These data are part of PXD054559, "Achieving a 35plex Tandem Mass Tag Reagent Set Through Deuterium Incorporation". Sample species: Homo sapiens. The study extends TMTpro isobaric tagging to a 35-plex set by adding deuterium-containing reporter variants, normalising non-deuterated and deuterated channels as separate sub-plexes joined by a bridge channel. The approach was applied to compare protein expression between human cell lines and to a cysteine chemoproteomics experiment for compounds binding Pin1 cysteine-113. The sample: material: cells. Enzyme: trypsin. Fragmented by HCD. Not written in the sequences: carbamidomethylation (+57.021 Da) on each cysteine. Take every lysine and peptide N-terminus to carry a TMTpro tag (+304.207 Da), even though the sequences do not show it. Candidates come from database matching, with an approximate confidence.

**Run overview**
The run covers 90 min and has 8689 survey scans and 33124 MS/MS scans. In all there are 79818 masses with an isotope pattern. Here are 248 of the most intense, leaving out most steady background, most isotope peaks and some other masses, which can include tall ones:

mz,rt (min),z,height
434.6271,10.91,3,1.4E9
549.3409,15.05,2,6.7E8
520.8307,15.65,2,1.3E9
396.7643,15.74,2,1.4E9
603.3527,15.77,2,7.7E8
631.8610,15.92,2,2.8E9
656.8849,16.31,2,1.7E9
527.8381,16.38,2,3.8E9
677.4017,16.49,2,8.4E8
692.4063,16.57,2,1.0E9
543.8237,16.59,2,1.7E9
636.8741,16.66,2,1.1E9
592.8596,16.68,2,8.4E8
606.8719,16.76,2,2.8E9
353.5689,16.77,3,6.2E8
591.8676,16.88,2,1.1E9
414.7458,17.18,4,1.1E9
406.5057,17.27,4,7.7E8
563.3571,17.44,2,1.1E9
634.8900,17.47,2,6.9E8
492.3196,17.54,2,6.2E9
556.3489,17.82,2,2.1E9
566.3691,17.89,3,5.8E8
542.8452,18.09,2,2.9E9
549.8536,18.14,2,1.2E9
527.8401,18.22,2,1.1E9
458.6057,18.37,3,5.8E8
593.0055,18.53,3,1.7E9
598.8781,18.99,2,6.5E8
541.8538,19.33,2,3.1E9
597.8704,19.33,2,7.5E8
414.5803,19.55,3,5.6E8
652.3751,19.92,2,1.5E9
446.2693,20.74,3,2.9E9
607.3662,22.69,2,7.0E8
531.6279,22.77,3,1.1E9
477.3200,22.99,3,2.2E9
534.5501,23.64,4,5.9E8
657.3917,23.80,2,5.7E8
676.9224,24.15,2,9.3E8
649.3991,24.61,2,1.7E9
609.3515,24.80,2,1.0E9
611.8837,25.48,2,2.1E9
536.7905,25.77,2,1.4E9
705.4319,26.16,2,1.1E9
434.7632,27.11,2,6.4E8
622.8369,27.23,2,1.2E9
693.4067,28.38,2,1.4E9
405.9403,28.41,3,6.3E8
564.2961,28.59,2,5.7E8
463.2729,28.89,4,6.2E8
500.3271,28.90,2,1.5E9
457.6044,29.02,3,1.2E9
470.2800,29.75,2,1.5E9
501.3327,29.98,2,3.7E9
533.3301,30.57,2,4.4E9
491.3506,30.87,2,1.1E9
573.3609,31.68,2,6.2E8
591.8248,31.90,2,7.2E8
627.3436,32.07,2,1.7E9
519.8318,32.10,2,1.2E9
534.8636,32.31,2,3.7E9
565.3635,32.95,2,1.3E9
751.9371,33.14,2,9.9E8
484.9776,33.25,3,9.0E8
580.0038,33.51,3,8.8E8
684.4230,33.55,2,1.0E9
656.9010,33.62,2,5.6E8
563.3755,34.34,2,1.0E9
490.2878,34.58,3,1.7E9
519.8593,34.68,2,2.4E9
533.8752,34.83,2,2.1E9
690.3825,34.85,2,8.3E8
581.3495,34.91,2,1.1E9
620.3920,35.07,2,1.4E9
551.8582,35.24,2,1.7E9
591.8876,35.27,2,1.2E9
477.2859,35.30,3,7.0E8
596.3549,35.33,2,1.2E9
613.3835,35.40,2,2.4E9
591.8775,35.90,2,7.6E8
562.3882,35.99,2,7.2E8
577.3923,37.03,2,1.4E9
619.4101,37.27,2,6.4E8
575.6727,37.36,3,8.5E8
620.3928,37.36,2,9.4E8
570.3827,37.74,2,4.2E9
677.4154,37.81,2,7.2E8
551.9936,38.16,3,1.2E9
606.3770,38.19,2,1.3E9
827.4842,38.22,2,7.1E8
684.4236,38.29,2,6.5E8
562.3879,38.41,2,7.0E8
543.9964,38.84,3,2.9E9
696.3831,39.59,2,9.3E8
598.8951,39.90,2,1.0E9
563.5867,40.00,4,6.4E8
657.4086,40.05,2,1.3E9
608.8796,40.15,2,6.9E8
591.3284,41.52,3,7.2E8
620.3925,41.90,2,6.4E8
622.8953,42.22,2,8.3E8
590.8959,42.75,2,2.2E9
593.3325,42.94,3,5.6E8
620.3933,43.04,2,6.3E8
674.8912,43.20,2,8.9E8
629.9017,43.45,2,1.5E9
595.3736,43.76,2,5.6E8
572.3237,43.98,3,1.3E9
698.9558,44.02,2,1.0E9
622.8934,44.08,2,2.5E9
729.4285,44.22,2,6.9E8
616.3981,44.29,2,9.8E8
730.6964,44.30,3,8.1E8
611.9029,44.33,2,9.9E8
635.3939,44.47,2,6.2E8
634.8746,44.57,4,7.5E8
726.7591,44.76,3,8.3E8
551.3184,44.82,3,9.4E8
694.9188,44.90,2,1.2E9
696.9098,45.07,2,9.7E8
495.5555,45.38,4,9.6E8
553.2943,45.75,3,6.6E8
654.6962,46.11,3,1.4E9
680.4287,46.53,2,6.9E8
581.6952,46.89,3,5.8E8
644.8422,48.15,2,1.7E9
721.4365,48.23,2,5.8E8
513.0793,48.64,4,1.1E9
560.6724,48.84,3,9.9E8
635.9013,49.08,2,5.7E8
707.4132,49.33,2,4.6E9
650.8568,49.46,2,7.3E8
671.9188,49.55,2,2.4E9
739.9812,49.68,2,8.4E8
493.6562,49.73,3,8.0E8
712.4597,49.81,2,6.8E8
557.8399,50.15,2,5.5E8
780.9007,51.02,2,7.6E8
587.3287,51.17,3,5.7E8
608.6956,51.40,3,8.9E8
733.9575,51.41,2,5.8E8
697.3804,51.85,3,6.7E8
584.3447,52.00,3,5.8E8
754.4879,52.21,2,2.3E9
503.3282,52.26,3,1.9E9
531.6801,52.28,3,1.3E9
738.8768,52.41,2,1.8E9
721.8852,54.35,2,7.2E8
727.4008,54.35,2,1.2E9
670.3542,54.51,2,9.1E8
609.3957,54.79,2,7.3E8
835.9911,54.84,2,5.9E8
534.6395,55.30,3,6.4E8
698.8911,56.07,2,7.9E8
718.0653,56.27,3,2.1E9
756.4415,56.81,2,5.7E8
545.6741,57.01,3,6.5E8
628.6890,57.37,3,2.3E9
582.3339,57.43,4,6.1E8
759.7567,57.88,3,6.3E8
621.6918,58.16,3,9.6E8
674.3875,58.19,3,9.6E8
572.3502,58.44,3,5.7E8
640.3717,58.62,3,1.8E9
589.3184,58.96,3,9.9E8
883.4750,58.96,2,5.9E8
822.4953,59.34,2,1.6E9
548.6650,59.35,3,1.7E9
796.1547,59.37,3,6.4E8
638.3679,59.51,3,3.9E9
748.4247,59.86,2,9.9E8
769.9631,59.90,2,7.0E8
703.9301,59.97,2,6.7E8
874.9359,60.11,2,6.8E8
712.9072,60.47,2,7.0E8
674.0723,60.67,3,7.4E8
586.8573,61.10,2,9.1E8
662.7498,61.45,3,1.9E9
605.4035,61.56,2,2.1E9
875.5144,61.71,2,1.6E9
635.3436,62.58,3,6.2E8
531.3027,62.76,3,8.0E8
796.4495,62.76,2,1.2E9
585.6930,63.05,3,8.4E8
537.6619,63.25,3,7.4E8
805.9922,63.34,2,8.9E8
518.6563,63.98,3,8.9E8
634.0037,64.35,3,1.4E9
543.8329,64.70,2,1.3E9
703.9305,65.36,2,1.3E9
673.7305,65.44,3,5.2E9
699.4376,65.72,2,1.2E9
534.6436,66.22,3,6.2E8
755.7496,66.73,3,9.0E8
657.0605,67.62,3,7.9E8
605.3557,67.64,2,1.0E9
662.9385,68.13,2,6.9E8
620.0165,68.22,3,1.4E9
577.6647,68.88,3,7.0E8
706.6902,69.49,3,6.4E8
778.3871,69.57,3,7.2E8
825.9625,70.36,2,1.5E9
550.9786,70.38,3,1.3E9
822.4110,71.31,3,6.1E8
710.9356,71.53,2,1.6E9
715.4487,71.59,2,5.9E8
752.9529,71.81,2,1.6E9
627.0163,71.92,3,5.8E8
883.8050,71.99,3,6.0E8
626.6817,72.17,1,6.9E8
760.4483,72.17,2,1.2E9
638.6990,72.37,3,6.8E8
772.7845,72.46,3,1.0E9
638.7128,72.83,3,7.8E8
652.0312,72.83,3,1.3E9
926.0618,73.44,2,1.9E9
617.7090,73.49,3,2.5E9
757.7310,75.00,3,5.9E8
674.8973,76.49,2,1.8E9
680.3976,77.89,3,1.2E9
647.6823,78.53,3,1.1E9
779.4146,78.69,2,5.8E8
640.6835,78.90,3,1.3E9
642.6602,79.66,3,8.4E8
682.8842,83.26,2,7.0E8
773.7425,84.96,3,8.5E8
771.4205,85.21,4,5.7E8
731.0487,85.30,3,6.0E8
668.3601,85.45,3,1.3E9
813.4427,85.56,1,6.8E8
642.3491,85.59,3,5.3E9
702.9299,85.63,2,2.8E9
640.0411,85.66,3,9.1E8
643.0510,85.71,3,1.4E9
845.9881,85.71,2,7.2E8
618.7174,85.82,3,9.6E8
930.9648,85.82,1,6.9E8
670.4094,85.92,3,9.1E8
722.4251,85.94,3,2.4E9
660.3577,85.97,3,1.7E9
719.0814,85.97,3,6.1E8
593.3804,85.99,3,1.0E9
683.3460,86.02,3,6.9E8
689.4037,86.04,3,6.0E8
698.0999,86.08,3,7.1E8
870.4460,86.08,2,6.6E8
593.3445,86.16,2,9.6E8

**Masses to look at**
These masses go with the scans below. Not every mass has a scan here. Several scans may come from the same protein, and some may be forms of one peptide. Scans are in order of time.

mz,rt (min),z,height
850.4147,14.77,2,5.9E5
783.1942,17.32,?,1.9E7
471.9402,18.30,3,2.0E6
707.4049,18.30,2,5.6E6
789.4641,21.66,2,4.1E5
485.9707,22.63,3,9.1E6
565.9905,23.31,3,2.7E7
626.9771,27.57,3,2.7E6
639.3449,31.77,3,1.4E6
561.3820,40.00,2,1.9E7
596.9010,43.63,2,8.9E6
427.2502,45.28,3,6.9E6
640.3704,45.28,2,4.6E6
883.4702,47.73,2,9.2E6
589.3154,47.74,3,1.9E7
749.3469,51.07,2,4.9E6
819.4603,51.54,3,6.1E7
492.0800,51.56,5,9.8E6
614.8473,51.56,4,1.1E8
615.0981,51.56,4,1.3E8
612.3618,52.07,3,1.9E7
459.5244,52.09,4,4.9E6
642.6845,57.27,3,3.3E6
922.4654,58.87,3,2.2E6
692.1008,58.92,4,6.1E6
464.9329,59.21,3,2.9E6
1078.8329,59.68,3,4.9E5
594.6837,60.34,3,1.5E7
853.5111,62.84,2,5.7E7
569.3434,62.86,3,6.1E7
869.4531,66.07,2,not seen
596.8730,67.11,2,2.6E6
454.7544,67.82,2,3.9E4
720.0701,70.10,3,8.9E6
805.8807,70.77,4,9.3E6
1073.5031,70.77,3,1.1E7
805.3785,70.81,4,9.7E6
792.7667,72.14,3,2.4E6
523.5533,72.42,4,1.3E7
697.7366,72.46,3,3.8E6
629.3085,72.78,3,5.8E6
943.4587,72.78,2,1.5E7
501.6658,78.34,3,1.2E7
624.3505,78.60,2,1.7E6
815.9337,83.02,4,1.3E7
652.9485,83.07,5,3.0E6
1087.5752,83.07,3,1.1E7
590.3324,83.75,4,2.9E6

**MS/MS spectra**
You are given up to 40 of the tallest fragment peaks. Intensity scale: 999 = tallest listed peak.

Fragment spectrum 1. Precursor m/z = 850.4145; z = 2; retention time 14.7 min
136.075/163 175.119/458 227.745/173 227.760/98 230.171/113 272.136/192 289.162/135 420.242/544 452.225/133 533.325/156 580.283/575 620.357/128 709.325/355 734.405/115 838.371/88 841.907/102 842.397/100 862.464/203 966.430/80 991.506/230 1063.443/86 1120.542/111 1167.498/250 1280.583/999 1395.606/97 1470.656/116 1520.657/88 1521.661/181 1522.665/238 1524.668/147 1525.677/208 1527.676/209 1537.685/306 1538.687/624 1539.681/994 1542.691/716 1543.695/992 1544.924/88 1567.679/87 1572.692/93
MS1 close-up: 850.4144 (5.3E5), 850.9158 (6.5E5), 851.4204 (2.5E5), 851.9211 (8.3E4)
Match: DLSNQEEQYNR (prob. 99%)
Matched peaks:
| m/z | ion |
|---|---|
| 175.119 | y1 +R |
| 289.162 | y2 +N |
| 452.225 | y3 +Y |
| 580.283 | y4 +Q |
| 709.325 | y5 +E |
| 838.371 | y6 +E |
| 966.430 | y7 +Q |
| 1167.498 | y9 +SN |
| 1280.583 | y10 +L |
| 420.242 | b1 +D |
| 533.325 | b2 +L |
| 620.357 | b3 +S |
| 734.405 | b4 +N |
| 862.464 | b5 +Q |
| 991.506 | b6 +E |
| 1120.542 | b7 +E |
| 272.136 | y2-NH3 |
| 1063.443 | y8-NH3 |
| 841.907 | parent-NH3^2 |
| 136.075 | imm Y |

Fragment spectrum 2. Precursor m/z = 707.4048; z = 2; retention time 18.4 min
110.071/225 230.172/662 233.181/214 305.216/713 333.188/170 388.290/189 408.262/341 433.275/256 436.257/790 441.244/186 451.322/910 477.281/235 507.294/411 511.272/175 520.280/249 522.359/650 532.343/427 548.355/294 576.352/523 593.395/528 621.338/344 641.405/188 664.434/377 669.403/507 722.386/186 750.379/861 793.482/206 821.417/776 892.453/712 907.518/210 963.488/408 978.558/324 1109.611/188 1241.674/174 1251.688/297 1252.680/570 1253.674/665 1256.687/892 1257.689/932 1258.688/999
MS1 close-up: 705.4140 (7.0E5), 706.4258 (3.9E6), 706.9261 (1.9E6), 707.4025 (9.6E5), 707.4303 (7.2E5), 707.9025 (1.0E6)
Match: MANEAAAK (prob. 99%)
Matched peaks:
| m/z | ion |
|---|---|
| 451.322 | y1 +K |
| 522.359 | y2 +A |
| 593.395 | y3 +A |
| 664.434 | y4 +A |
| 793.482 | y5 +E |
| 907.518 | y6 +N |
| 978.558 | y7 +A |
| 436.257 | b1 +M |
| 507.294 | b2 +A |
| 621.338 | b3 +N |
| 750.379 | b4 +E |
| 821.417 | b5 +A |
| 892.453 | b6 +A |
| 963.488 | b7 +A |
| 408.262 | a1 |
| 722.386 | a4 |
| 305.216 | tag ion |

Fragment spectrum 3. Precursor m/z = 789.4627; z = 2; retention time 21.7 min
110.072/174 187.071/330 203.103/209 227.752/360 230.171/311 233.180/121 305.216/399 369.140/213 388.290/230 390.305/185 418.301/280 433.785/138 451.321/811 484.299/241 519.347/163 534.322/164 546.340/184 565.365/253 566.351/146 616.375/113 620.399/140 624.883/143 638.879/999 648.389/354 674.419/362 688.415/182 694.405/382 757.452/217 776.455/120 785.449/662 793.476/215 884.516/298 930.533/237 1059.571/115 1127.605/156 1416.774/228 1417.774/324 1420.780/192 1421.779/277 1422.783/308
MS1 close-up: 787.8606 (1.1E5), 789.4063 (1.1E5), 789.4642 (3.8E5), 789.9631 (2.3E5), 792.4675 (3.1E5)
Match: LTEHVQDK (prob. 99%)
Matched peaks:
| m/z | ion |
|---|---|
| 451.321 | y1 +K |
| 566.351 | y2 +D |
| 694.405 | y3 +Q |
| 793.476 | y4 +V |
| 930.533 | y5 +H |
| 1059.571 | y6 +E |
| 418.301 | b1 +L |
| 519.347 | b2 +T |
| 648.389 | b3 +E |
| 785.449 | b4 +H |
| 884.516 | b5 +V |
| 1127.605 | b7 +QD |
| 776.455 | y4-NH3 |
| 390.305 | a1 |
| 620.399 | a3 |
| 757.452 | a4 |
| 110.072 | imm H |
| 305.216 | tag ion |

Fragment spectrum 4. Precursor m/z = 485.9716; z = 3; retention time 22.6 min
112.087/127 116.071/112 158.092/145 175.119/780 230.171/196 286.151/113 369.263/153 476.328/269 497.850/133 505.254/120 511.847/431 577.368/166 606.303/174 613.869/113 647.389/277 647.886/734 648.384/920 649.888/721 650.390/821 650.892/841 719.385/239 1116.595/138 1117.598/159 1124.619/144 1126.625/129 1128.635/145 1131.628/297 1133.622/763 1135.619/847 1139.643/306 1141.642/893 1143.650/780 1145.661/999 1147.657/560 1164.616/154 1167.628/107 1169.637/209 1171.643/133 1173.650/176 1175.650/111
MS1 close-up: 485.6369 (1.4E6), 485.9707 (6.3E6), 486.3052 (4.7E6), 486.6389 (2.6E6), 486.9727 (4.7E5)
Match: KLTAMQR (prob. 99%)
Matched peaks:
| m/z | ion |
|---|---|
| 175.119 | y1 +R |
| 505.254 | y4 +AMQ |
| 606.303 | y5 +T |
| 719.385 | y6 +L |
| 369.263 | b1^2 +K |
| 476.328 | b3^2 +LT |
| 511.847 | b4^2 +A |
| 577.368 | b5^2 +M |
| 158.092 | y1-NH3 |
| 286.151 | y2-NH3 |
| 112.087 | imm R-NH3 |

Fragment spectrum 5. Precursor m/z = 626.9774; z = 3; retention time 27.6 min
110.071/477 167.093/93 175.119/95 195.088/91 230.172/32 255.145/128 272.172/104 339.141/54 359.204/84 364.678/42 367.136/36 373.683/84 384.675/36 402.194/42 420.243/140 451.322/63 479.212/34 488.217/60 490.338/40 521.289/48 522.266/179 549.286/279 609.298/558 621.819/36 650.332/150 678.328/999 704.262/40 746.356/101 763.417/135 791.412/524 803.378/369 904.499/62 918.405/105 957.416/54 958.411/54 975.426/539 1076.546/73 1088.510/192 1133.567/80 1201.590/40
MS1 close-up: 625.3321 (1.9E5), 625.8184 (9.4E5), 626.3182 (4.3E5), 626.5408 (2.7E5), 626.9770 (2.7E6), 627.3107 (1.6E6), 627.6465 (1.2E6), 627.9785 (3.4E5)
Match: DEELLGDGHSYSPR (prob. 99%)
Matched peaks:
| m/z | ion |
|---|---|
| 175.119 | y1 +R |
| 272.172 | y2 +P |
| 359.204 | y3 +S |
| 522.266 | y4 +Y |
| 609.298 | y5 +S |
| 746.356 | y6 +H |
| 373.683 | y6^2 |
| 803.378 | y7 +G |
| 402.194 | y7^2 |
| 918.405 | y8 +D |
| 975.426 | y9 +G |
| 488.217 | y9^2 |
| 1088.510 | y10 +L |
| 1201.590 | y11 +L |
| 420.243 | b1 +D |
| 549.286 | b2 +E |
| 678.328 | b3 +E |
| 791.412 | b4 +L |
| 904.499 | b5 +L |
| 1076.546 | b7 +GD |
| 1133.567 | b8 +G |
| 255.145 | y2-NH3 |
| 364.678 | y6-H2O^2 |
| 957.416 | y9-H2O |
| 958.411 | y9-NH3 |
| 479.212 | y9-H2O^2 |
| 521.289 | a2 |
| 650.332 | a3 |
| 763.417 | a4 |
| 167.093 | GH-CO internal |
| 195.088 | GH internal |
| 367.136 | GDGH internal |
| 110.071 | imm H |

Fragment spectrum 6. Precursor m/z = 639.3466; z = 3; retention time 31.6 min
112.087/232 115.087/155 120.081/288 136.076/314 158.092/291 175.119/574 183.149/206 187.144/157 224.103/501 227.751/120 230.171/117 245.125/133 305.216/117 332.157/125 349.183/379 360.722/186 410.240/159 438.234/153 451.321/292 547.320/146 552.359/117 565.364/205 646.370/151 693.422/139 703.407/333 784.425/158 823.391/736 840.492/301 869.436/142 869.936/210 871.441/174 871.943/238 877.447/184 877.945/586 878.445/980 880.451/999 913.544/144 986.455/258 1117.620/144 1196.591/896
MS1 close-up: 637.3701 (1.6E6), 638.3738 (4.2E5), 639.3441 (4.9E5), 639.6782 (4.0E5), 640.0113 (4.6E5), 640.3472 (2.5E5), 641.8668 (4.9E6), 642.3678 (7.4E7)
Match: ASTRPIYPTFESSR (prob. 90%)
Matched peaks:
| m/z | ion |
|---|---|
| 175.119 | y1 +R |
| 349.183 | y3 +SS |
| 823.391 | y7 |
| 986.455 | y8 +Y |
| 1196.591 | y10 +PI |
| 360.722 | b4^2 |
| 547.320 | b7^2 +PIY |
| 646.370 | b9^2 +PT |
| 784.425 | b11^2 +FE |
| 158.092 | y1-NH3 |
| 245.125 | y2-NH3 |
| 332.157 | y3-NH3 |
| 703.407 | b4-NH3 |
| 913.544 | b6-NH3 |
| 112.087 | imm R-NH3 |
| 120.081 | imm F |
| 136.076 | imm Y |
| 305.216 | tag ion |

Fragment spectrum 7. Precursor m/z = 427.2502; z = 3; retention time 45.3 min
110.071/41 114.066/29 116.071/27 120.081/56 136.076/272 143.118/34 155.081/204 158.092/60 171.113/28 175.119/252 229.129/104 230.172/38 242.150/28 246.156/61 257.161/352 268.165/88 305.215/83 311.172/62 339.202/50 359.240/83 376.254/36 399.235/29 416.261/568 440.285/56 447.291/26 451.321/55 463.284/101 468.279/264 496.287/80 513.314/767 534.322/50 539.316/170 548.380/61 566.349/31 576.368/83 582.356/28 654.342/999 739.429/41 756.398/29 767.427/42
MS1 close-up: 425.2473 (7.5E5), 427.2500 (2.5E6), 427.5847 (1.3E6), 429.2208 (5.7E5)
Match: YADLPGIAR (prob. 99%)
Matched peaks:
| m/z | ion |
|---|---|
| 175.119 | y1 +R |
| 246.156 | y2 +A |
| 359.240 | y3 +I |
| 416.261 | y4 +G |
| 513.314 | y5 +P |
| 257.161 | y5^2 |
| 468.279 | b1 +Y |
| 539.316 | b2 +A |
| 654.342 | b3 +D |
| 767.427 | b4 +L |
| 158.092 | y1-NH3 |
| 229.129 | y2-NH3 |
| 399.235 | y4-NH3 |
| 496.287 | y5-NH3 |
| 440.285 | a1 |
| 739.429 | a4 |
| 143.118 | GI-CO internal |
| 155.081 | PG internal |
| 171.113 | GI internal |
| 242.150 | GIA internal |
| 268.165 | LPG internal |
| 339.202 | PGIA internal |
| 136.076 | imm Y |
| 305.215 | tag ion |

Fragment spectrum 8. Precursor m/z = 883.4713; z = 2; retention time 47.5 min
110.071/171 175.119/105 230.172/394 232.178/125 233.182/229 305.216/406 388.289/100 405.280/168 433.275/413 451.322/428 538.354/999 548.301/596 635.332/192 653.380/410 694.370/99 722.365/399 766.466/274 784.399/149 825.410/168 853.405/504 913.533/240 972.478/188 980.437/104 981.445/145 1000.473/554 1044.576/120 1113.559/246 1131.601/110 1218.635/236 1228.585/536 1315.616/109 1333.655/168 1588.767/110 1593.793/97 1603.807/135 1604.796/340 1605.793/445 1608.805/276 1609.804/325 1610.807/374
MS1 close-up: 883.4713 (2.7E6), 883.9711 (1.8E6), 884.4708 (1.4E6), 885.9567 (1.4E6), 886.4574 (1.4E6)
Match: QDSSMFLDSK (prob. 99%)
Matched peaks:
| m/z | ion |
|---|---|
| 451.322 | y1 +K |
| 538.354 | y2 +S |
| 653.380 | y3 +D |
| 766.466 | y4 +L |
| 913.533 | y5 +F |
| 1044.576 | y6 +M |
| 1131.601 | y7 +S |
| 1218.635 | y8 +S |
| 1333.655 | y9 +D |
| 433.275 | b1 +Q |
| 548.301 | b2 +D |
| 635.332 | b3 +S |
| 722.365 | b4 +S |
| 853.405 | b5 +M |
| 1000.473 | b6 +F |
| 1113.559 | b7 +L |
| 1228.585 | b8 +D |
| 1315.616 | b9 +S |
| 405.280 | a1 |
| 694.370 | a4 |
| 825.410 | a5 |
| 972.478 | a6 |
| 305.216 | tag ion |

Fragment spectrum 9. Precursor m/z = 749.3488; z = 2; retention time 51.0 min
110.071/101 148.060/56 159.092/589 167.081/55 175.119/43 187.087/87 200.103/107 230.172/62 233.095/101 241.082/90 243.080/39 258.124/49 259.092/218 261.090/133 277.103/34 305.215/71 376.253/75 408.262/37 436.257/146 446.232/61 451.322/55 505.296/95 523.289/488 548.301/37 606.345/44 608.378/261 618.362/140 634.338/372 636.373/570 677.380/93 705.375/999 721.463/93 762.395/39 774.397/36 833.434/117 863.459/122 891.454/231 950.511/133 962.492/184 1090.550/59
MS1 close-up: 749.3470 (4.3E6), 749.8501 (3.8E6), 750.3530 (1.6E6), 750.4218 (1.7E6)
Match: AEEAWAQMEE (prob. 99%)
Matched peaks:
| m/z | ion |
|---|---|
| 148.060 | y1 +E |
| 277.103 | y2 +E |
| 376.253 | b1 +A |
| 505.296 | b2 +E |
| 634.338 | b3 +E |
| 705.375 | b4 +A |
| 891.454 | b5 +W |
| 962.492 | b6 +A |
| 1090.550 | b7 +Q |
| 259.092 | y2-H2O |
| 606.345 | a3 |
| 677.380 | a4 |
| 863.459 | a5 |
| 200.103 | AQ internal |
| 233.095 | ME-CO internal |
| 243.080 | ME-H2O internal |
| 258.124 | AW internal |
| 261.090 | ME internal |
| 159.092 | imm W |
| 305.215 | tag ion |

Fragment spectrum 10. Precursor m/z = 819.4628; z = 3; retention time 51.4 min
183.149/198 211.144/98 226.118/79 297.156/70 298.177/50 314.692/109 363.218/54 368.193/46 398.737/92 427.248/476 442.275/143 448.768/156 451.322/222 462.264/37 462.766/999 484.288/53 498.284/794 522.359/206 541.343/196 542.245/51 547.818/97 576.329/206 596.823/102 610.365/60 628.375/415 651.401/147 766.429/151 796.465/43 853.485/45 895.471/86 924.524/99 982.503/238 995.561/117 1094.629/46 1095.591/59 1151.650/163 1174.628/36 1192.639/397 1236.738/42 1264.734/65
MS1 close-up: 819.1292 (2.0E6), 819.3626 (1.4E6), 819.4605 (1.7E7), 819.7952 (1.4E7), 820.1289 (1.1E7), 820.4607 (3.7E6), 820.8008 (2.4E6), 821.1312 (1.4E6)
Match: HVSPAGAAVGIPLSEDEAK (prob. 99%)
Matched peaks:
| m/z | ion |
|---|---|
| 451.322 | y1 +K |
| 522.359 | y2 +A |
| 651.401 | y3 +E |
| 766.429 | y4 +D |
| 895.471 | y5 +E |
| 982.503 | y6 +S |
| 1095.591 | y7 +L |
| 1192.639 | y8 +P |
| 596.823 | y8^2 |
| 442.275 | b1 +H |
| 541.343 | b2 +V |
| 628.375 | b3 +S |
| 314.692 | b3^2 |
| 363.218 | b4^2 +P |
| 796.465 | b5 +A |
| 398.737 | b5^2 |
| 853.485 | b6 +G |
| 427.248 | b6^2 |
| 924.524 | b7 +A |
| 462.766 | b7^2 |
| 995.561 | b8 +A |
| 498.284 | b8^2 |
| 1094.629 | b9 +V |
| 547.818 | b9^2 |
| 1151.650 | b10 +G |
| 576.329 | b10^2 |
| 1264.734 | b11 +I |
| 1174.628 | y8-H2O |
| 610.365 | b3-H2O |
| 1236.738 | a11 |
| 183.149 | IP-CO internal |
| 211.144 | IP internal |
| 226.118 | PAG internal |
| 297.156 | PAGA internal |
| 298.177 | PLS internal |
| 368.193 | PAGAA internal |
| 542.245 | PLSED internal |

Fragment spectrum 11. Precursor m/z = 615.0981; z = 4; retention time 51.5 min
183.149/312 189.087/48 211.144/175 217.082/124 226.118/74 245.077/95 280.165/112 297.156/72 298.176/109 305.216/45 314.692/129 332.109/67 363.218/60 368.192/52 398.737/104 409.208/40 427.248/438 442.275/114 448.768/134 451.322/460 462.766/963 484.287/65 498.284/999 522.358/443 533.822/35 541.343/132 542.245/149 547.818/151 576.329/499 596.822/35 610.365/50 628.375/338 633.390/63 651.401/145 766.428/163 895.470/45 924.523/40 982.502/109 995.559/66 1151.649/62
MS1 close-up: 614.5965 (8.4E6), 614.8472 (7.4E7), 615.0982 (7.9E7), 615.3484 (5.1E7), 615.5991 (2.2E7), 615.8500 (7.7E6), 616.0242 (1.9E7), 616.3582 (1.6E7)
Match: HVSPAGAAVGIPLSEDEAK isolated at M+1 (prob. 99%)
Matched peaks:
| m/z | ion |
|---|---|
| 451.322 | y1 +K |
| 522.358 | y2 +A |
| 651.401 | y3 +E |
| 766.428 | y4 +D |
| 895.470 | y5 +E |
| 982.502 | y6 +S |
| 596.822 | y8^2 +PL |
| 442.275 | b1 +H |
| 541.343 | b2 +V |
| 628.375 | b3 +S |
| 314.692 | b3^2 |
| 363.218 | b4^2 +P |
| 398.737 | b5^2 +A |
| 427.248 | b6^2 +G |
| 924.523 | b7 +A |
| 462.766 | b7^2 |
| 995.559 | b8 +A |
| 498.284 | b8^2 |
| 547.818 | b9^2 +V |
| 1151.649 | b10 +G |
| 576.329 | b10^2 |
| 633.390 | y3-H2O |
| 610.365 | b3-H2O |
| 183.149 | IP-CO internal |
| 189.087 | SE-CO internal |
| 211.144 | IP internal |
| 217.082 | SE internal |
| 226.118 | PAG internal |
| 245.077 | ED internal |
| 280.165 | PLS-H2O internal |
| 297.156 | PAGA internal |
| 298.176 | PLS internal |
| 332.109 | SED internal |
| 368.192 | PAGAA internal |
| 542.245 | PLSED internal |
| 305.216 | tag ion |

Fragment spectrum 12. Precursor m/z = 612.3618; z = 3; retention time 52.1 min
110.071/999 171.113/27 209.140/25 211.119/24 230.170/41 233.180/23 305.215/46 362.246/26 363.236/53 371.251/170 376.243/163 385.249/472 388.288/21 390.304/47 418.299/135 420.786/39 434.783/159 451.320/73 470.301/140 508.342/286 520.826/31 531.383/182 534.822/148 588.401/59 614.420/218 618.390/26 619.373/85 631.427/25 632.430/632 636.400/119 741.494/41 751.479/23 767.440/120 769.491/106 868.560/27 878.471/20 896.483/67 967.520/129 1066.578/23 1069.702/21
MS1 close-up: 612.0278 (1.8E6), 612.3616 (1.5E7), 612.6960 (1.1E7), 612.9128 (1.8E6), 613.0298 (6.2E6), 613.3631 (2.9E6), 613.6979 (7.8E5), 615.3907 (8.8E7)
Match: ILTHVAEMQGK (prob. 99%)
Matched peaks:
| m/z | ion |
|---|---|
| 451.320 | y1 +K |
| 508.342 | y2 +G |
| 636.400 | y3 +Q |
| 767.440 | y4 +M |
| 896.483 | y5 +E |
| 967.520 | y6 +A |
| 418.299 | b1 +I |
| 531.383 | b2 +L |
| 632.430 | b3 +T |
| 769.491 | b4 +H |
| 385.249 | b4^2 |
| 868.560 | b5 +V |
| 434.783 | b5^2 |
| 470.301 | b6^2 +A |
| 534.822 | b7^2 +E |
| 618.390 | y3-H2O |
| 619.373 | y3-NH3 |
| 878.471 | y5-H2O |
| 614.420 | b3-H2O |
| 751.479 | b4-H2O |
| 376.243 | b4-H2O^2 |
| 390.304 | a1 |
| 741.494 | a4 |
| 171.113 | VA internal |
| 110.071 | imm H |
| 305.215 | tag ion |

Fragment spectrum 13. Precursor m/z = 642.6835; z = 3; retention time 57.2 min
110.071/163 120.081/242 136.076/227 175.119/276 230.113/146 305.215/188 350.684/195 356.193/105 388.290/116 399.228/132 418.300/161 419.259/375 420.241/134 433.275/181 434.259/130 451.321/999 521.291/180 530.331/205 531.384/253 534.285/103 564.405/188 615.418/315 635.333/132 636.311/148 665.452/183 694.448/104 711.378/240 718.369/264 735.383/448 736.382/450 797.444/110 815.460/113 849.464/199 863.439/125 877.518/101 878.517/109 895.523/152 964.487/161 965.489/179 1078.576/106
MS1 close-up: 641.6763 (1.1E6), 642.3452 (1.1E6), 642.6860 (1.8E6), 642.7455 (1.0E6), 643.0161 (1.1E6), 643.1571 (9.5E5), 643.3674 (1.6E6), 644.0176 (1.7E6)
Match: DNTTLLTQVQTTMR (prob. 99%)
Matched peaks:
| m/z | ion |
|---|---|
| 175.119 | y1 +R |
| 636.311 | y5 |
| 735.383 | y6 +V |
| 863.439 | y7 +Q |
| 964.487 | y8 +T |
| 420.241 | b1 +D |
| 534.285 | b2 +N |
| 635.333 | b3 +T |
| 736.382 | b4 +T |
| 849.464 | b5 +L |
| 718.369 | b4-H2O |
| 356.193 | QVQ internal |
| 305.215 | tag ion |
| 965.489 | y8 13C |

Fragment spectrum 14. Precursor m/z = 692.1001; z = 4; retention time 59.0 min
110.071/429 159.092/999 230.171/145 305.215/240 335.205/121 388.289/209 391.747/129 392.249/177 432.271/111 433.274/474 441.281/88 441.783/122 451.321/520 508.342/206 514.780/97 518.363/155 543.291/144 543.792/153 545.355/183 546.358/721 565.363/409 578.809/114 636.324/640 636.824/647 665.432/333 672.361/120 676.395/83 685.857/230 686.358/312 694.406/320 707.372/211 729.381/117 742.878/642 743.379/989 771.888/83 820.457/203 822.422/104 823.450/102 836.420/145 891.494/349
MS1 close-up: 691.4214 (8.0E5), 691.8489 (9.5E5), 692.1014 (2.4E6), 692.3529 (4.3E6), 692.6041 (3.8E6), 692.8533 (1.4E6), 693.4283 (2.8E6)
Match: MAEALAHGADVNWANSEENK (prob. 99%)
Matched peaks:
| m/z | ion |
|---|---|
| 451.321 | y1 +K |
| 565.363 | y2 +N |
| 694.406 | y3 +E |
| 823.450 | y4 +E |
| 707.372 | b4 |
| 820.457 | b5 +L |
| 891.494 | b6 +A |
| 514.780 | b7^2 +H |
| 543.291 | b8^2 +G |
| 578.809 | b9^2 +A |
| 685.857 | b11^2 +DV |
| 742.878 | b12^2 +N |
| 676.395 | y3-H2O |
| 110.071 | imm H |
| 159.092 | imm W |
| 305.215 | tag ion |
| 543.792 | b8^2 13C |
| 686.358 | b11^2 13C |
| 743.379 | b12^2 13C |

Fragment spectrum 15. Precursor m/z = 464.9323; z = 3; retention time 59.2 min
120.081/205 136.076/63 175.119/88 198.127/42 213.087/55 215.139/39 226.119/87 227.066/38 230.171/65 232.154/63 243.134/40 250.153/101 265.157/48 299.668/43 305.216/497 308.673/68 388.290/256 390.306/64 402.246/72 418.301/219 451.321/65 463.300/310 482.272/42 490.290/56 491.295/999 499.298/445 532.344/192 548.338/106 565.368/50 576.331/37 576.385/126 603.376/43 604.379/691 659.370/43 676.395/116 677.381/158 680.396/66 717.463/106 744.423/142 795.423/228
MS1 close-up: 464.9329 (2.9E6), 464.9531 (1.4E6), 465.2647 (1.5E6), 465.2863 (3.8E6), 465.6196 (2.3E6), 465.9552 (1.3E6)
Match: LFDDVPQVR (prob. 99%)
Matched peaks:
| m/z | ion |
|---|---|
| 175.119 | y1 +R |
| 402.246 | y3 +QV |
| 499.298 | y4 +P |
| 250.153 | y4^2 |
| 418.301 | b1 +L |
| 565.368 | b2 +F |
| 680.396 | b3 +D |
| 795.423 | b4 +D |
| 482.272 | y4-NH3 |
| 390.306 | a1 |
| 120.081 | imm F |
| 305.216 | tag ion |

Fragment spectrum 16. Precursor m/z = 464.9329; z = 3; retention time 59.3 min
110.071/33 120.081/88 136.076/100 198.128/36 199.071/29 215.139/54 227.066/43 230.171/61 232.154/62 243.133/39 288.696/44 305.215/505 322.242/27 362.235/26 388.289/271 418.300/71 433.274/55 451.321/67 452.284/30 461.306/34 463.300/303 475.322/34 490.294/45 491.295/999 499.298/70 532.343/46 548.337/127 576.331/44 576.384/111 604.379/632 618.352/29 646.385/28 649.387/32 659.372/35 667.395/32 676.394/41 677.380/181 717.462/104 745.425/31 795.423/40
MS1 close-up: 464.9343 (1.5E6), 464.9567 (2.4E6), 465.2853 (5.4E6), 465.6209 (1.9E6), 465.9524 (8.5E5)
The same precursor as scan 15 and at about the same time. Shared peaks include scan 15's b1, b4 and y4.
Match: LFDDVPQVR (prob. 90%)
Matched peaks:
| m/z | ion |
|---|---|
| 499.298 | y4 |
| 418.300 | b1 +L |
| 795.423 | b4 +FDD |
| 120.081 | imm F |
| 305.215 | tag ion |

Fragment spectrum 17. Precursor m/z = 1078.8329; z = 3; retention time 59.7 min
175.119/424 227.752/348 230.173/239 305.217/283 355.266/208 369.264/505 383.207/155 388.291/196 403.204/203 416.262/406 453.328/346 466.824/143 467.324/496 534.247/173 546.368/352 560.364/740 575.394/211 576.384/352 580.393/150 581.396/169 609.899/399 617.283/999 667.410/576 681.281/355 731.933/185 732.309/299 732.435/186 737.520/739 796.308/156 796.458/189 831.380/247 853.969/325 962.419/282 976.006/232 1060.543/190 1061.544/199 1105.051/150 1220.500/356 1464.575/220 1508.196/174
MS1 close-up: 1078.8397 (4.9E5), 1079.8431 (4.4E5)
Match: KPVWVDEEDEDEEMVDM[Oxidation]MNNR (prob. 80%) / KPVWVDEEDEDEEMVDMM[Oxidation]NNR (prob. 15%)
Matched peaks for the leading candidate:
| m/z | ion |
|---|---|
| 175.119 | y1 +R |
| 403.204 | y3 +NN |
| 534.247 | y4 +M |
| 681.281 | y5 +M[Oxidation] |
| 796.308 | y6 +D |
| 737.520 | b1 +K |
| 369.264 | b1^2 |
| 467.324 | b3^2 +PV |
| 560.364 | b4^2 +W |
| 609.899 | b5^2 +V |
| 667.410 | b6^2 +D |
| 731.933 | b7^2 +E |
| 796.458 | b8^2 +E |
| 853.969 | b9^2 +D |
| 976.006 | b11^2 +ED |
| 1105.051 | b13^2 +EE |
| 617.283 | y5-CH4SO |
| 732.309 | y6-CH4SO |
| 831.380 | y7-CH4SO |
| 962.419 | y8-CH4SO |
| 1220.500 | y10-CH4SO |
| 1464.575 | y12-CH4SO |
| 383.207 | PVW internal |
| 305.217 | tag ion |
| 732.435 | b7^2 13C |

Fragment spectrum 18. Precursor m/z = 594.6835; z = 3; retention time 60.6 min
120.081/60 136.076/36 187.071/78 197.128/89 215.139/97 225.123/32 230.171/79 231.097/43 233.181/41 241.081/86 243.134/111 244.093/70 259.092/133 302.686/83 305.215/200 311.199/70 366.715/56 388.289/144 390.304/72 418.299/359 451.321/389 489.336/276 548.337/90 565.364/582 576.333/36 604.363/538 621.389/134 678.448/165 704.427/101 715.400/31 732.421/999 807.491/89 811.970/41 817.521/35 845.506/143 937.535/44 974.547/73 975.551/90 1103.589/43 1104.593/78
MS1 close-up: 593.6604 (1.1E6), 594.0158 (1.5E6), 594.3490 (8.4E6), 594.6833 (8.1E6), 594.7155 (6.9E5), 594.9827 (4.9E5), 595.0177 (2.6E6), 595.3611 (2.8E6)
Match: IADQLEELNK isolated at M+1 (prob. 99%)
Matched peaks:
| m/z | ion |
|---|---|
| 451.321 | y1 +K |
| 565.364 | y2 +N |
| 678.448 | y3 +L |
| 807.491 | y4 +E |
| 418.299 | b1 +I |
| 489.336 | b2 +A |
| 604.363 | b3 +D |
| 732.421 | b4 +Q |
| 845.506 | b5 +L |
| 974.547 | b6 +E |
| 1103.589 | b7 +E |
| 548.337 | y2-NH3 |
| 715.400 | b4-NH3 |
| 390.304 | a1 |
| 704.427 | a4 |
| 187.071 | AD internal |
| 215.139 | LE-CO internal |
| 225.123 | LE-H2O internal |
| 231.097 | EE-CO internal |
| 241.081 | EE-H2O internal |
| 243.134 | LE internal |
| 244.093 | DQ internal |
| 259.092 | EE internal |
| 305.215 | tag ion |
| 975.551 | b6 13C |
| 1104.593 | b7 13C |

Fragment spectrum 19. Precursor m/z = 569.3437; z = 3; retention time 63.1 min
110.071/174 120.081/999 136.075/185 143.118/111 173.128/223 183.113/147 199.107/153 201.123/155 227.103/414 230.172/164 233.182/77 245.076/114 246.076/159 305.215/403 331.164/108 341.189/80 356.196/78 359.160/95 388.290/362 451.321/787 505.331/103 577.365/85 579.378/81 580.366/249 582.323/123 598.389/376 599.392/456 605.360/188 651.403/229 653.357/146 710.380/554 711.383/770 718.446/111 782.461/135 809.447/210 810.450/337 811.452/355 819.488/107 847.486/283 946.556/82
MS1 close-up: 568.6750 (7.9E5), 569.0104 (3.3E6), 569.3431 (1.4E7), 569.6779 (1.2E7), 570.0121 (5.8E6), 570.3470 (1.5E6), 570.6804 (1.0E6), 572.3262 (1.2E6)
Match: GYGAGVVTVFK (prob. 99%)
Matched peaks:
| m/z | ion |
|---|---|
| 451.321 | y1 +K |
| 598.389 | y2 +F |
| 582.323 | b3 +GYG |
| 653.357 | b4 +A |
| 710.380 | b5 +G |
| 809.447 | b6 +V |
| 120.081 | imm F |
| 136.075 | imm Y |
| 305.215 | tag ion |

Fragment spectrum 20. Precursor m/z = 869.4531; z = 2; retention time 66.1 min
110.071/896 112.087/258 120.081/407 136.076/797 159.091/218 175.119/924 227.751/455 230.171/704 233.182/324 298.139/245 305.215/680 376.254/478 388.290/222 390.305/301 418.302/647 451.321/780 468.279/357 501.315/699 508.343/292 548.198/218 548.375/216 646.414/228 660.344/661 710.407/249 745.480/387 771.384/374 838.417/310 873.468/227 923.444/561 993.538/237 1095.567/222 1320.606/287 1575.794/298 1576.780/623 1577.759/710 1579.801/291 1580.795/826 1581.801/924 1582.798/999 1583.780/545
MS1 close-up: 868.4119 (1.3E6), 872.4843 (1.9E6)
Match: LMCELGNDVINR (prob. 90%)
Matched peaks:
| m/z | ion |
|---|---|
| 175.119 | y1 +R |
| 501.315 | y4 +VIN |
| 1320.606 | y11 |
| 418.302 | b1 +L |
| 838.417 | b4 +MCE |
| 390.305 | a1 |
| 112.087 | imm R-NH3 |
| 305.215 | tag ion |

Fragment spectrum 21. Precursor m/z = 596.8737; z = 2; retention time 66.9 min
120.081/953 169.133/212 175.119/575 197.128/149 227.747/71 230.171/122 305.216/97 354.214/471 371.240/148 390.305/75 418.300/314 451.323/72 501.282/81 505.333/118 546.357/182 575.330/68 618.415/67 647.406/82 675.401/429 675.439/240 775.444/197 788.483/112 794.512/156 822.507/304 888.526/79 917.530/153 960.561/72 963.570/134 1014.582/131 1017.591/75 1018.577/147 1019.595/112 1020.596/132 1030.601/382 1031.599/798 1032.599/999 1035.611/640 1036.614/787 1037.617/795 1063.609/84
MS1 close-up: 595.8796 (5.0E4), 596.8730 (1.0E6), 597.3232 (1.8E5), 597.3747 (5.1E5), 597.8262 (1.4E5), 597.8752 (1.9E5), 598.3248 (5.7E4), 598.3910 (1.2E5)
Match: LSLGFPVR (prob. 99%)
Matched peaks:
| m/z | ion |
|---|---|
| 175.119 | y1 +R |
| 371.240 | y3 +PV |
| 575.330 | y5 +GF |
| 775.444 | y7 +SL |
| 418.300 | b1 +L |
| 505.333 | b2 +S |
| 618.415 | b3 +L |
| 675.439 | b4 +G |
| 822.507 | b5 +F |
| 354.214 | y3-NH3 |
| 501.282 | y4-NH3 |
| 390.305 | a1 |
| 794.512 | a5 |
| 120.081 | imm F |
| 305.216 | tag ion |

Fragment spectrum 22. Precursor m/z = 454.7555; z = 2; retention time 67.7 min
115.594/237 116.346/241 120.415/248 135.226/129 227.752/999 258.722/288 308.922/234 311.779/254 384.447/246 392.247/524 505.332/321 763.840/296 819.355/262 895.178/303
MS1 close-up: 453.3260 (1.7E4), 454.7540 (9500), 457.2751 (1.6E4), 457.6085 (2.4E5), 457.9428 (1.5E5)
Match: not identified

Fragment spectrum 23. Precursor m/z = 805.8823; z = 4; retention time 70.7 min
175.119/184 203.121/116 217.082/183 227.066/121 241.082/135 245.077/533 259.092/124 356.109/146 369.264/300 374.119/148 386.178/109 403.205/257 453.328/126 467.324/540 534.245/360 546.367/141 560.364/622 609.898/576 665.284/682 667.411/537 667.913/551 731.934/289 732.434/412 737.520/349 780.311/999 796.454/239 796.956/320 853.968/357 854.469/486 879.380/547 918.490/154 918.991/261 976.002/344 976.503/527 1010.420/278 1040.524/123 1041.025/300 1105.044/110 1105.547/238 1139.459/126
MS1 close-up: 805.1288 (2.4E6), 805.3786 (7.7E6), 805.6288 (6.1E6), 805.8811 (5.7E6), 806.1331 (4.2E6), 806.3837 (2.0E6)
Match: KPVWVDEEDEDEEMVDMMNNR isolated at M+2 (prob. 99%)
Matched peaks:
| m/z | ion |
|---|---|
| 175.119 | y1 +R |
| 403.205 | y3 +NN |
| 534.245 | y4 +M |
| 665.284 | y5 +M |
| 780.311 | y6 +D |
| 879.380 | y7 +V |
| 1010.420 | y8 +M |
| 1139.459 | y9 +E |
| 737.520 | b1 +K |
| 369.264 | b1^2 |
| 467.324 | b3^2 +PV |
| 560.364 | b4^2 +W |
| 609.898 | b5^2 +V |
| 667.411 | b6^2 +D |
| 731.934 | b7^2 +E |
| 796.454 | b8^2 +E |
| 853.968 | b9^2 +D |
| 918.490 | b10^2 +E |
| 976.002 | b11^2 +D |
| 1040.524 | b12^2 +E |
| 1105.044 | b13^2 +E |
| 386.178 | y3-NH3 |
| 217.082 | DE-CO internal |
| 227.066 | DE-H2O internal |
| 241.082 | EE-H2O internal |
| 245.077 | DE internal |
| 259.092 | EE internal |
| 356.109 | DEE-H2O internal |
| 374.119 | DEE internal |
| 667.913 | b6^2 13C |
| 732.434 | b7^2 13C |
| 796.956 | b8^2 13C |
| 854.469 | b9^2 13C |
| 918.991 | b10^2 13C |
| 976.503 | b11^2 13C |
| 1041.025 | b12^2 13C |
| 1105.547 | b13^2 13C |

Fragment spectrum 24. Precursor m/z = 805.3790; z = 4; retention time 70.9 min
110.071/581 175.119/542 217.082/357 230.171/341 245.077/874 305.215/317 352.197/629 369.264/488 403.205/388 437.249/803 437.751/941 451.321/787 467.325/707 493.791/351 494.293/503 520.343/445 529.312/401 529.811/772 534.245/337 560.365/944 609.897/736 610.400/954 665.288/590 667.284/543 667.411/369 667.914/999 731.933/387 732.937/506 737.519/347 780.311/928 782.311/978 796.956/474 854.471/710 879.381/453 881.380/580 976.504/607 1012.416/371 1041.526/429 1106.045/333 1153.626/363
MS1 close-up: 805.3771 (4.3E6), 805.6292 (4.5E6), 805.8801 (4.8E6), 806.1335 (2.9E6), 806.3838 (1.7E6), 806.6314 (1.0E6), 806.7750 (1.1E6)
Match: KPVWVDEEDEDEEMVDMMNNR (prob. 99%)
Matched peaks:
| m/z | ion |
|---|---|
| 175.119 | y1 +R |
| 403.205 | y3 +NN |
| 534.245 | y4 +M |
| 665.288 | y5 +M |
| 780.311 | y6 +D |
| 879.381 | y7 +V |
| 737.519 | b1 +K |
| 369.264 | b1^2 |
| 467.325 | b3^2 +PV |
| 560.365 | b4^2 +W |
| 609.897 | b5^2 +V |
| 667.411 | b6^2 +D |
| 731.933 | b7^2 +E |
| 305.215 | tag ion |
| 610.400 | b5^2 13C |

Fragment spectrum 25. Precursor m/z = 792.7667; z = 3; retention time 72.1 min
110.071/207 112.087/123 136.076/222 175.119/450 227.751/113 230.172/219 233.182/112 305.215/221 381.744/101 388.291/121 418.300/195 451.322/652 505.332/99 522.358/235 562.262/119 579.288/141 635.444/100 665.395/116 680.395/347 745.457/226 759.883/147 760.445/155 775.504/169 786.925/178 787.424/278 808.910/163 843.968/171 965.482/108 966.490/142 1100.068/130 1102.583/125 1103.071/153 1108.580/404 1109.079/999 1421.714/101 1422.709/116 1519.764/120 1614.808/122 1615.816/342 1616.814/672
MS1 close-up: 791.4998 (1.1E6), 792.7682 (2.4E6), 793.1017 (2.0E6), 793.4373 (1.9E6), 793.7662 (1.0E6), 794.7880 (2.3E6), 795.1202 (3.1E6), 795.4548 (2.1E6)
Match: LSTRPPPNMICLLGPSYR (prob. 90%)
Matched peaks:
| m/z | ion |
|---|---|
| 175.119 | y1 +R |
| 579.288 | y5 |
| 965.482 | y8 +CLL |
| 1614.808 | y14 |
| 418.300 | b1 +L |
| 505.332 | b2 +S |
| 381.744 | b4^2 +TR |
| 562.262 | y5-NH3 |
| 745.457 | b4-NH3 |
| 112.087 | imm R-NH3 |
| 136.076 | imm Y |
| 305.215 | tag ion |

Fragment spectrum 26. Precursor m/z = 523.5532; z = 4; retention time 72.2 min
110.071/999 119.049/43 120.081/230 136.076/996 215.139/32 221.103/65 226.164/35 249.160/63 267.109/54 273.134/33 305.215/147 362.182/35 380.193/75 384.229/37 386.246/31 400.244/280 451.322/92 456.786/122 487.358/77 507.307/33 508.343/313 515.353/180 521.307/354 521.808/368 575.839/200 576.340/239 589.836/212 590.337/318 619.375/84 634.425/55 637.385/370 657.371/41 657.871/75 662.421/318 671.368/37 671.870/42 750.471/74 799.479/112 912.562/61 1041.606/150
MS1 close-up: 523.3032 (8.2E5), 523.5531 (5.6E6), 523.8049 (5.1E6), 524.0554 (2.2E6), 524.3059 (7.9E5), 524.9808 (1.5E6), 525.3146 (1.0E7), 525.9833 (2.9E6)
Match: PLFHLEHYIEGK (prob. 99%)
Matched peaks:
| m/z | ion |
|---|---|
| 451.322 | y1 +K |
| 226.164 | y1^2 |
| 508.343 | y2 +G |
| 637.385 | y3 +E |
| 750.471 | y4 +I |
| 515.353 | b2 +PL |
| 662.421 | b3 +F |
| 799.479 | b4 +H |
| 400.244 | b4^2 |
| 912.562 | b5 +L |
| 456.786 | b5^2 |
| 1041.606 | b6 +E |
| 521.307 | b6^2 |
| 589.836 | b7^2 +H |
| 671.368 | b8^2 +Y |
| 619.375 | y3-H2O |
| 487.358 | a2 |
| 634.425 | a3 |
| 267.109 | EH internal |
| 362.182 | HLE-H2O internal |
| 380.193 | HLE internal |
| 110.071 | imm H |
| 120.081 | imm F |
| 136.076 | imm Y |
| 305.215 | tag ion |
| 521.808 | b6^2 13C |
| 671.870 | b8^2 13C |

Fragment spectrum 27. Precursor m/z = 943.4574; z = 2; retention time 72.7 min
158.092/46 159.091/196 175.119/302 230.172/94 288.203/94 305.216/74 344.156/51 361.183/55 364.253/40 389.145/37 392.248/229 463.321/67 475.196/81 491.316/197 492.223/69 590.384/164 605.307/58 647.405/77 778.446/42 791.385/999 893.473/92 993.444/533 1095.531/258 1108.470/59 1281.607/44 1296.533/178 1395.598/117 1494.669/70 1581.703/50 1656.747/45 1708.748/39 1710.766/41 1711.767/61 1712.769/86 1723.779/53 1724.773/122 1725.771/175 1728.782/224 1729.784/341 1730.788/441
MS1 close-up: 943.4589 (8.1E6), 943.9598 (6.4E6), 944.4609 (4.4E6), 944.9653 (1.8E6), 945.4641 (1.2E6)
Match: SVVGMDSDWLMGER (prob. 99%)
Matched peaks:
| m/z | ion |
|---|---|
| 175.119 | y1 +R |
| 361.183 | y3 +GE |
| 492.223 | y4 +M |
| 605.307 | y5 +L |
| 791.385 | y6 +W |
| 993.444 | y8 +SD |
| 1108.470 | y9 +D |
| 1296.533 | y11 +GM |
| 1395.598 | y12 +V |
| 1494.669 | y13 +V |
| 392.248 | b1 +S |
| 491.316 | b2 +V |
| 590.384 | b3 +V |
| 647.405 | b4 +G |
| 778.446 | b5 +M |
| 893.473 | b6 +D |
| 1095.531 | b8 +SD |
| 1281.607 | b9 +W |
| 158.092 | y1-NH3 |
| 344.156 | y3-NH3 |
| 475.196 | y4-NH3 |
| 364.253 | a1 |
| 463.321 | a2 |
| 389.145 | SDW internal |
| 159.091 | imm W |
| 305.216 | tag ion |

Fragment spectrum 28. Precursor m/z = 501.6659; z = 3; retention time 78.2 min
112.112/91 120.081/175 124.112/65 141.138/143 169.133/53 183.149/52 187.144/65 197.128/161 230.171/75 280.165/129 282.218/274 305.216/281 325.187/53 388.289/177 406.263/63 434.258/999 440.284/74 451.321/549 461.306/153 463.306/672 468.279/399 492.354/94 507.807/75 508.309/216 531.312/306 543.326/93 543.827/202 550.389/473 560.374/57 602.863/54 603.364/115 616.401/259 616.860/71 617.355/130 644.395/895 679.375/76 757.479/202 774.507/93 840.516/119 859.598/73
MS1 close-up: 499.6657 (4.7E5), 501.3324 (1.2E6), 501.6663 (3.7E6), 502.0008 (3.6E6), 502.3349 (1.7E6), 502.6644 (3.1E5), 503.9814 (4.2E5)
Match: EPLLT[Dehydrated]LVK (prob. 85%)
Matched peaks:
| m/z | ion |
|---|---|
| 451.321 | y1 +K |
| 550.389 | y2 +V |
| 859.598 | y5 +LT[Dehydrated]L |
| 434.258 | b1 +E |
| 531.312 | b2 +P |
| 644.395 | b3 +L |
| 757.479 | b4 +L |
| 840.516 | b5 +T[Dehydrated] |
| 406.263 | a1 |
| 616.401 | a3 |
| 169.133 | LT[Dehydrated]-CO internal |
| 197.128 | LT[Dehydrated] internal |
| 305.216 | tag ion |

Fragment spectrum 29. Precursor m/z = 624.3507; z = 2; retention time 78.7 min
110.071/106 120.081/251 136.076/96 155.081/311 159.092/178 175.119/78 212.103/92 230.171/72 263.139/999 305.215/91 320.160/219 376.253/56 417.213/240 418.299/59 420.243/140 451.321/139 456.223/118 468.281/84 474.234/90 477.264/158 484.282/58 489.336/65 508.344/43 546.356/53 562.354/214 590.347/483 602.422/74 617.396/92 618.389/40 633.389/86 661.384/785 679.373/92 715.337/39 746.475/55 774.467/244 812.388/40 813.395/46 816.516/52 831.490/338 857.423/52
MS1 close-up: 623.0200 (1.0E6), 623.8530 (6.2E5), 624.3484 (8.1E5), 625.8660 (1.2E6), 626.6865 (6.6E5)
Match: DGLALGPGPF (prob. 99%)
Matched peaks:
| m/z | ion |
|---|---|
| 263.139 | y2 +PF |
| 320.160 | y3 +G |
| 417.213 | y4 +P |
| 474.234 | y5 +G |
| 420.243 | b1 +D |
| 477.264 | b2 +G |
| 590.347 | b3 +L |
| 661.384 | b4 +A |
| 774.467 | b5 +L |
| 831.490 | b6 +G |
| 562.354 | a3 |
| 633.389 | a4 |
| 746.475 | a5 |
| 155.081 | GP internal |
| 212.103 | GPG internal |
| 120.081 | imm F |
| 305.215 | tag ion |

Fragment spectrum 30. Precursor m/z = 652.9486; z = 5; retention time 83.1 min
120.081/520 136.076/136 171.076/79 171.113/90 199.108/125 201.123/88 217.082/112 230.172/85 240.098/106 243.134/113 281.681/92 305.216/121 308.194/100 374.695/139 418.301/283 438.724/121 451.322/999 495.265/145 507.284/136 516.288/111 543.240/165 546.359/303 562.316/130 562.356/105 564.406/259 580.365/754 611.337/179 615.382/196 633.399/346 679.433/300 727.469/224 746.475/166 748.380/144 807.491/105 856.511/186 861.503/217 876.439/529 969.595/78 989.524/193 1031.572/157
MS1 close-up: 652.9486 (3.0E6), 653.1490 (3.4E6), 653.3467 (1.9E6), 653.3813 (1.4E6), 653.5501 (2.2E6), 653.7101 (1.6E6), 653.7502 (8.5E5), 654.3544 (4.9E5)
Match: LQSLDTSFLEQGDVTTPTSEQVEK (prob. 90%)
Matched peaks:
| m/z | ion |
|---|---|
| 451.322 | y1 +K |
| 580.365 | y2 +E |
| 679.433 | y3 +V |
| 807.491 | y4 +Q |
| 611.337 | y8^2 |
| 418.301 | b1 +L |
| 546.359 | b2 +Q |
| 746.475 | b4 +SL |
| 861.503 | b5 +D |
| 562.356 | y2-H2O |
| 281.681 | y2-H2O^2 |
| 615.382 | b3-H2O |
| 1031.572 | b7-H2O |
| 171.113 | TP-CO internal |
| 199.108 | TP internal |
| 201.123 | SL internal |
| 217.082 | DT internal |
| 243.134 | LE internal |
| 543.240 | PTSEQ internal |
| 120.081 | imm F |
| 305.216 | tag ion |

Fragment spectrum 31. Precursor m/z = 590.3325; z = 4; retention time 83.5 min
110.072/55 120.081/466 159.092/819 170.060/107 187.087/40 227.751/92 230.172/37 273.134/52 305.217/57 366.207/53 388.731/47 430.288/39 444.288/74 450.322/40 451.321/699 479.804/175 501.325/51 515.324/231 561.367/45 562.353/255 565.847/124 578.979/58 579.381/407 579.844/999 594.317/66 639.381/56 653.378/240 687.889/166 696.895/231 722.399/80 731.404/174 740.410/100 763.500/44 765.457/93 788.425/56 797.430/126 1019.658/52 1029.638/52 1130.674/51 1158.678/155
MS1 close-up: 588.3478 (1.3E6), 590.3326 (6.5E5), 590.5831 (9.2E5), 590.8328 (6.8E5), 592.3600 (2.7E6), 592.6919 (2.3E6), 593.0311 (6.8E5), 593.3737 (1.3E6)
Match: RLEALAAEFSSNWQK (prob. 99%)
Matched peaks:
| m/z | ion |
|---|---|
| 451.321 | y1 +K |
| 579.381 | y2 +Q |
| 765.457 | y3 +W |
| 444.288 | b5^2 |
| 479.804 | b6^2 +A |
| 1029.638 | b7 +A |
| 515.324 | b7^2 |
| 1158.678 | b8 +E |
| 579.844 | b8^2 |
| 653.378 | b9^2 +F |
| 696.895 | b10^2 +S |
| 740.410 | b11^2 +S |
| 797.430 | b12^2 +N |
| 561.367 | y2-H2O |
| 562.353 | y2-NH3 |
| 687.889 | b10-H2O^2 |
| 731.404 | b11-H2O^2 |
| 788.425 | b12-H2O^2 |
| 120.081 | imm F |
| 159.092 | imm W |
| 305.217 | tag ion |

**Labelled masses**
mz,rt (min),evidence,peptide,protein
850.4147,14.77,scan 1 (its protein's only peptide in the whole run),DLSNQEEQYNR,ZFC3H1 (rests on one peptide)
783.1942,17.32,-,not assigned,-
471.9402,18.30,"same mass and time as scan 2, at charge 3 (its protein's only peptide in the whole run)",MANEAAAK,ESS2 (rests on one peptide)
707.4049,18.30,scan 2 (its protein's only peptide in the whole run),MANEAAAK,ESS2 (rests on one peptide)
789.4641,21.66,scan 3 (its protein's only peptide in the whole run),LTEHVQDK,GPAT4 (rests on one peptide)
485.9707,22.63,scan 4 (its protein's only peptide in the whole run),KLTAMQR,MICU1 (rests on one peptide)
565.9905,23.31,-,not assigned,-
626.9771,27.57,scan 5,DEELLGDGHSYSPR,PSMB4
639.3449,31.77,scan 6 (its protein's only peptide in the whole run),ASTRPIYPTFESSR,TTLL5 (rests on one peptide)
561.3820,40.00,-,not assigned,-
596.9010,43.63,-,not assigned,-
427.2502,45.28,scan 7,YADLPGIAR,DCTN2
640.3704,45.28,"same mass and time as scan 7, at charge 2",YADLPGIAR,DCTN2
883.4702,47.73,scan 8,QDSSMFLDSK,ACAP2
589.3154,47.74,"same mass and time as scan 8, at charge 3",QDSSMFLDSK,ACAP2
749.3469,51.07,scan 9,AEEAWAQMEE,EEF2K
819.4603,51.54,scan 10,HVSPAGAAVGIPLSEDEAK,ATIC
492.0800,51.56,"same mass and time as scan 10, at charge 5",HVSPAGAAVGIPLSEDEAK,ATIC
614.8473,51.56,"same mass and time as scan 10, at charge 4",HVSPAGAAVGIPLSEDEAK,ATIC
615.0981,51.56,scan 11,HVSPAGAAVGIPLSEDEAK isolated at M+1,ATIC
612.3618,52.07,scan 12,ILTHVAEMQGK,SUN2
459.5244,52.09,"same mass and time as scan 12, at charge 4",ILTHVAEMQGK,SUN2
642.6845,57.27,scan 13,DNTTLLTQVQTTMR,DCTN2
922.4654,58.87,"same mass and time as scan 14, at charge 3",MAEALAHGADVNWANSEENK,ACAP2
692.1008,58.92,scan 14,MAEALAHGADVNWANSEENK,ACAP2
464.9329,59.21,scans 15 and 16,LFDDVPQVR,DNAAF5
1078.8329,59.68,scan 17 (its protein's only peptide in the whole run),KPVWVDEEDEDEEMVDM[Oxidation]MNNR (site uncertain),UTP18 (rests on one peptide)
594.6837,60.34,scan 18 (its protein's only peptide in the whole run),IADQLEELNK isolated at M+1,BAG1 (rests on one peptide)
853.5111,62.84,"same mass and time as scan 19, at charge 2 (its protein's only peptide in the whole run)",GYGAGVVTVFK,ADPRS (rests on one peptide)
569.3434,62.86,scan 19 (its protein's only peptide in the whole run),GYGAGVVTVFK,ADPRS (rests on one peptide)
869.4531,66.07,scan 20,LMCELGNDVINR,ACAP2
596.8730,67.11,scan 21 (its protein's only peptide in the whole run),LSLGFPVR,PRSS12 (rests on one peptide)
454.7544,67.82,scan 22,not assigned,-
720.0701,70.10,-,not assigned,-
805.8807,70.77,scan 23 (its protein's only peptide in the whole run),KPVWVDEEDEDEEMVDMMNNR isolated at M+2,UTP18 (rests on one peptide)
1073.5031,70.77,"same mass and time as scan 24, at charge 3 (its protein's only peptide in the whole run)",KPVWVDEEDEDEEMVDMMNNR,UTP18 (rests on one peptide)
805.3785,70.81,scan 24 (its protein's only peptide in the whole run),KPVWVDEEDEDEEMVDMMNNR,UTP18 (rests on one peptide)
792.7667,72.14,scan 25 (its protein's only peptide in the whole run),LSTRPPPNMICLLGPSYR,BRD7 (rests on one peptide)
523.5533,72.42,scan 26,PLFHLEHYIEGK,EEF2K
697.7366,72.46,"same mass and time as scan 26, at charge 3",PLFHLEHYIEGK,EEF2K
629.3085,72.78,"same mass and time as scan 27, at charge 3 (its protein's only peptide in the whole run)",SVVGMDSDWLMGER,SH3GLB1 (rests on one peptide)
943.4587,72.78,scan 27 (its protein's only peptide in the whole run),SVVGMDSDWLMGER,SH3GLB1 (rests on one peptide)
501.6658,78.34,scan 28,EPLLT[Dehydrated]LVK,PSMD2
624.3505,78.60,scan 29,DGLALGPGPF,HDHD2
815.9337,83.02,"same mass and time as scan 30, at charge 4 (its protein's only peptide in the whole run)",LQSLDTSFLEQGDVTTPTSEQVEK,MVK (rests on one peptide)
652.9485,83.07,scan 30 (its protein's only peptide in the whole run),LQSLDTSFLEQGDVTTPTSEQVEK,MVK (rests on one peptide)
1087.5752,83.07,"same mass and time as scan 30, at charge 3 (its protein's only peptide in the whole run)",LQSLDTSFLEQGDVTTPTSEQVEK,MVK (rests on one peptide)
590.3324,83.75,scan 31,RLEALAAEFSSNWQK,SUN2

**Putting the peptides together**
- Scans 7 and 13: 2 peptides of Dynactin subunit 2 (DCTN2, Q13561). These scans cover residues 6-14 and 366-379 of its 401 residues.
- Scans 8, 14 and 20: 3 peptides of Arf-GAP with coiled-coil, ANK repeat and PH domain-containing protein 2 (ACAP2, Q15057). These scans cover residues 466-477, 593-602 and 622-641 of its 778 residues.
- Scans 9 and 26: 2 peptides of Eukaryotic elongation factor 2 kinase (EEF2K, O00418). These scans cover residues 224-235 and 716-725 of its 725 residues.
- Scans 12 and 31: 2 peptides of SUN domain-containing protein 2 (SUN2, Q9UH99). These scans cover residues 286-300 and 492-502 of its 717 residues.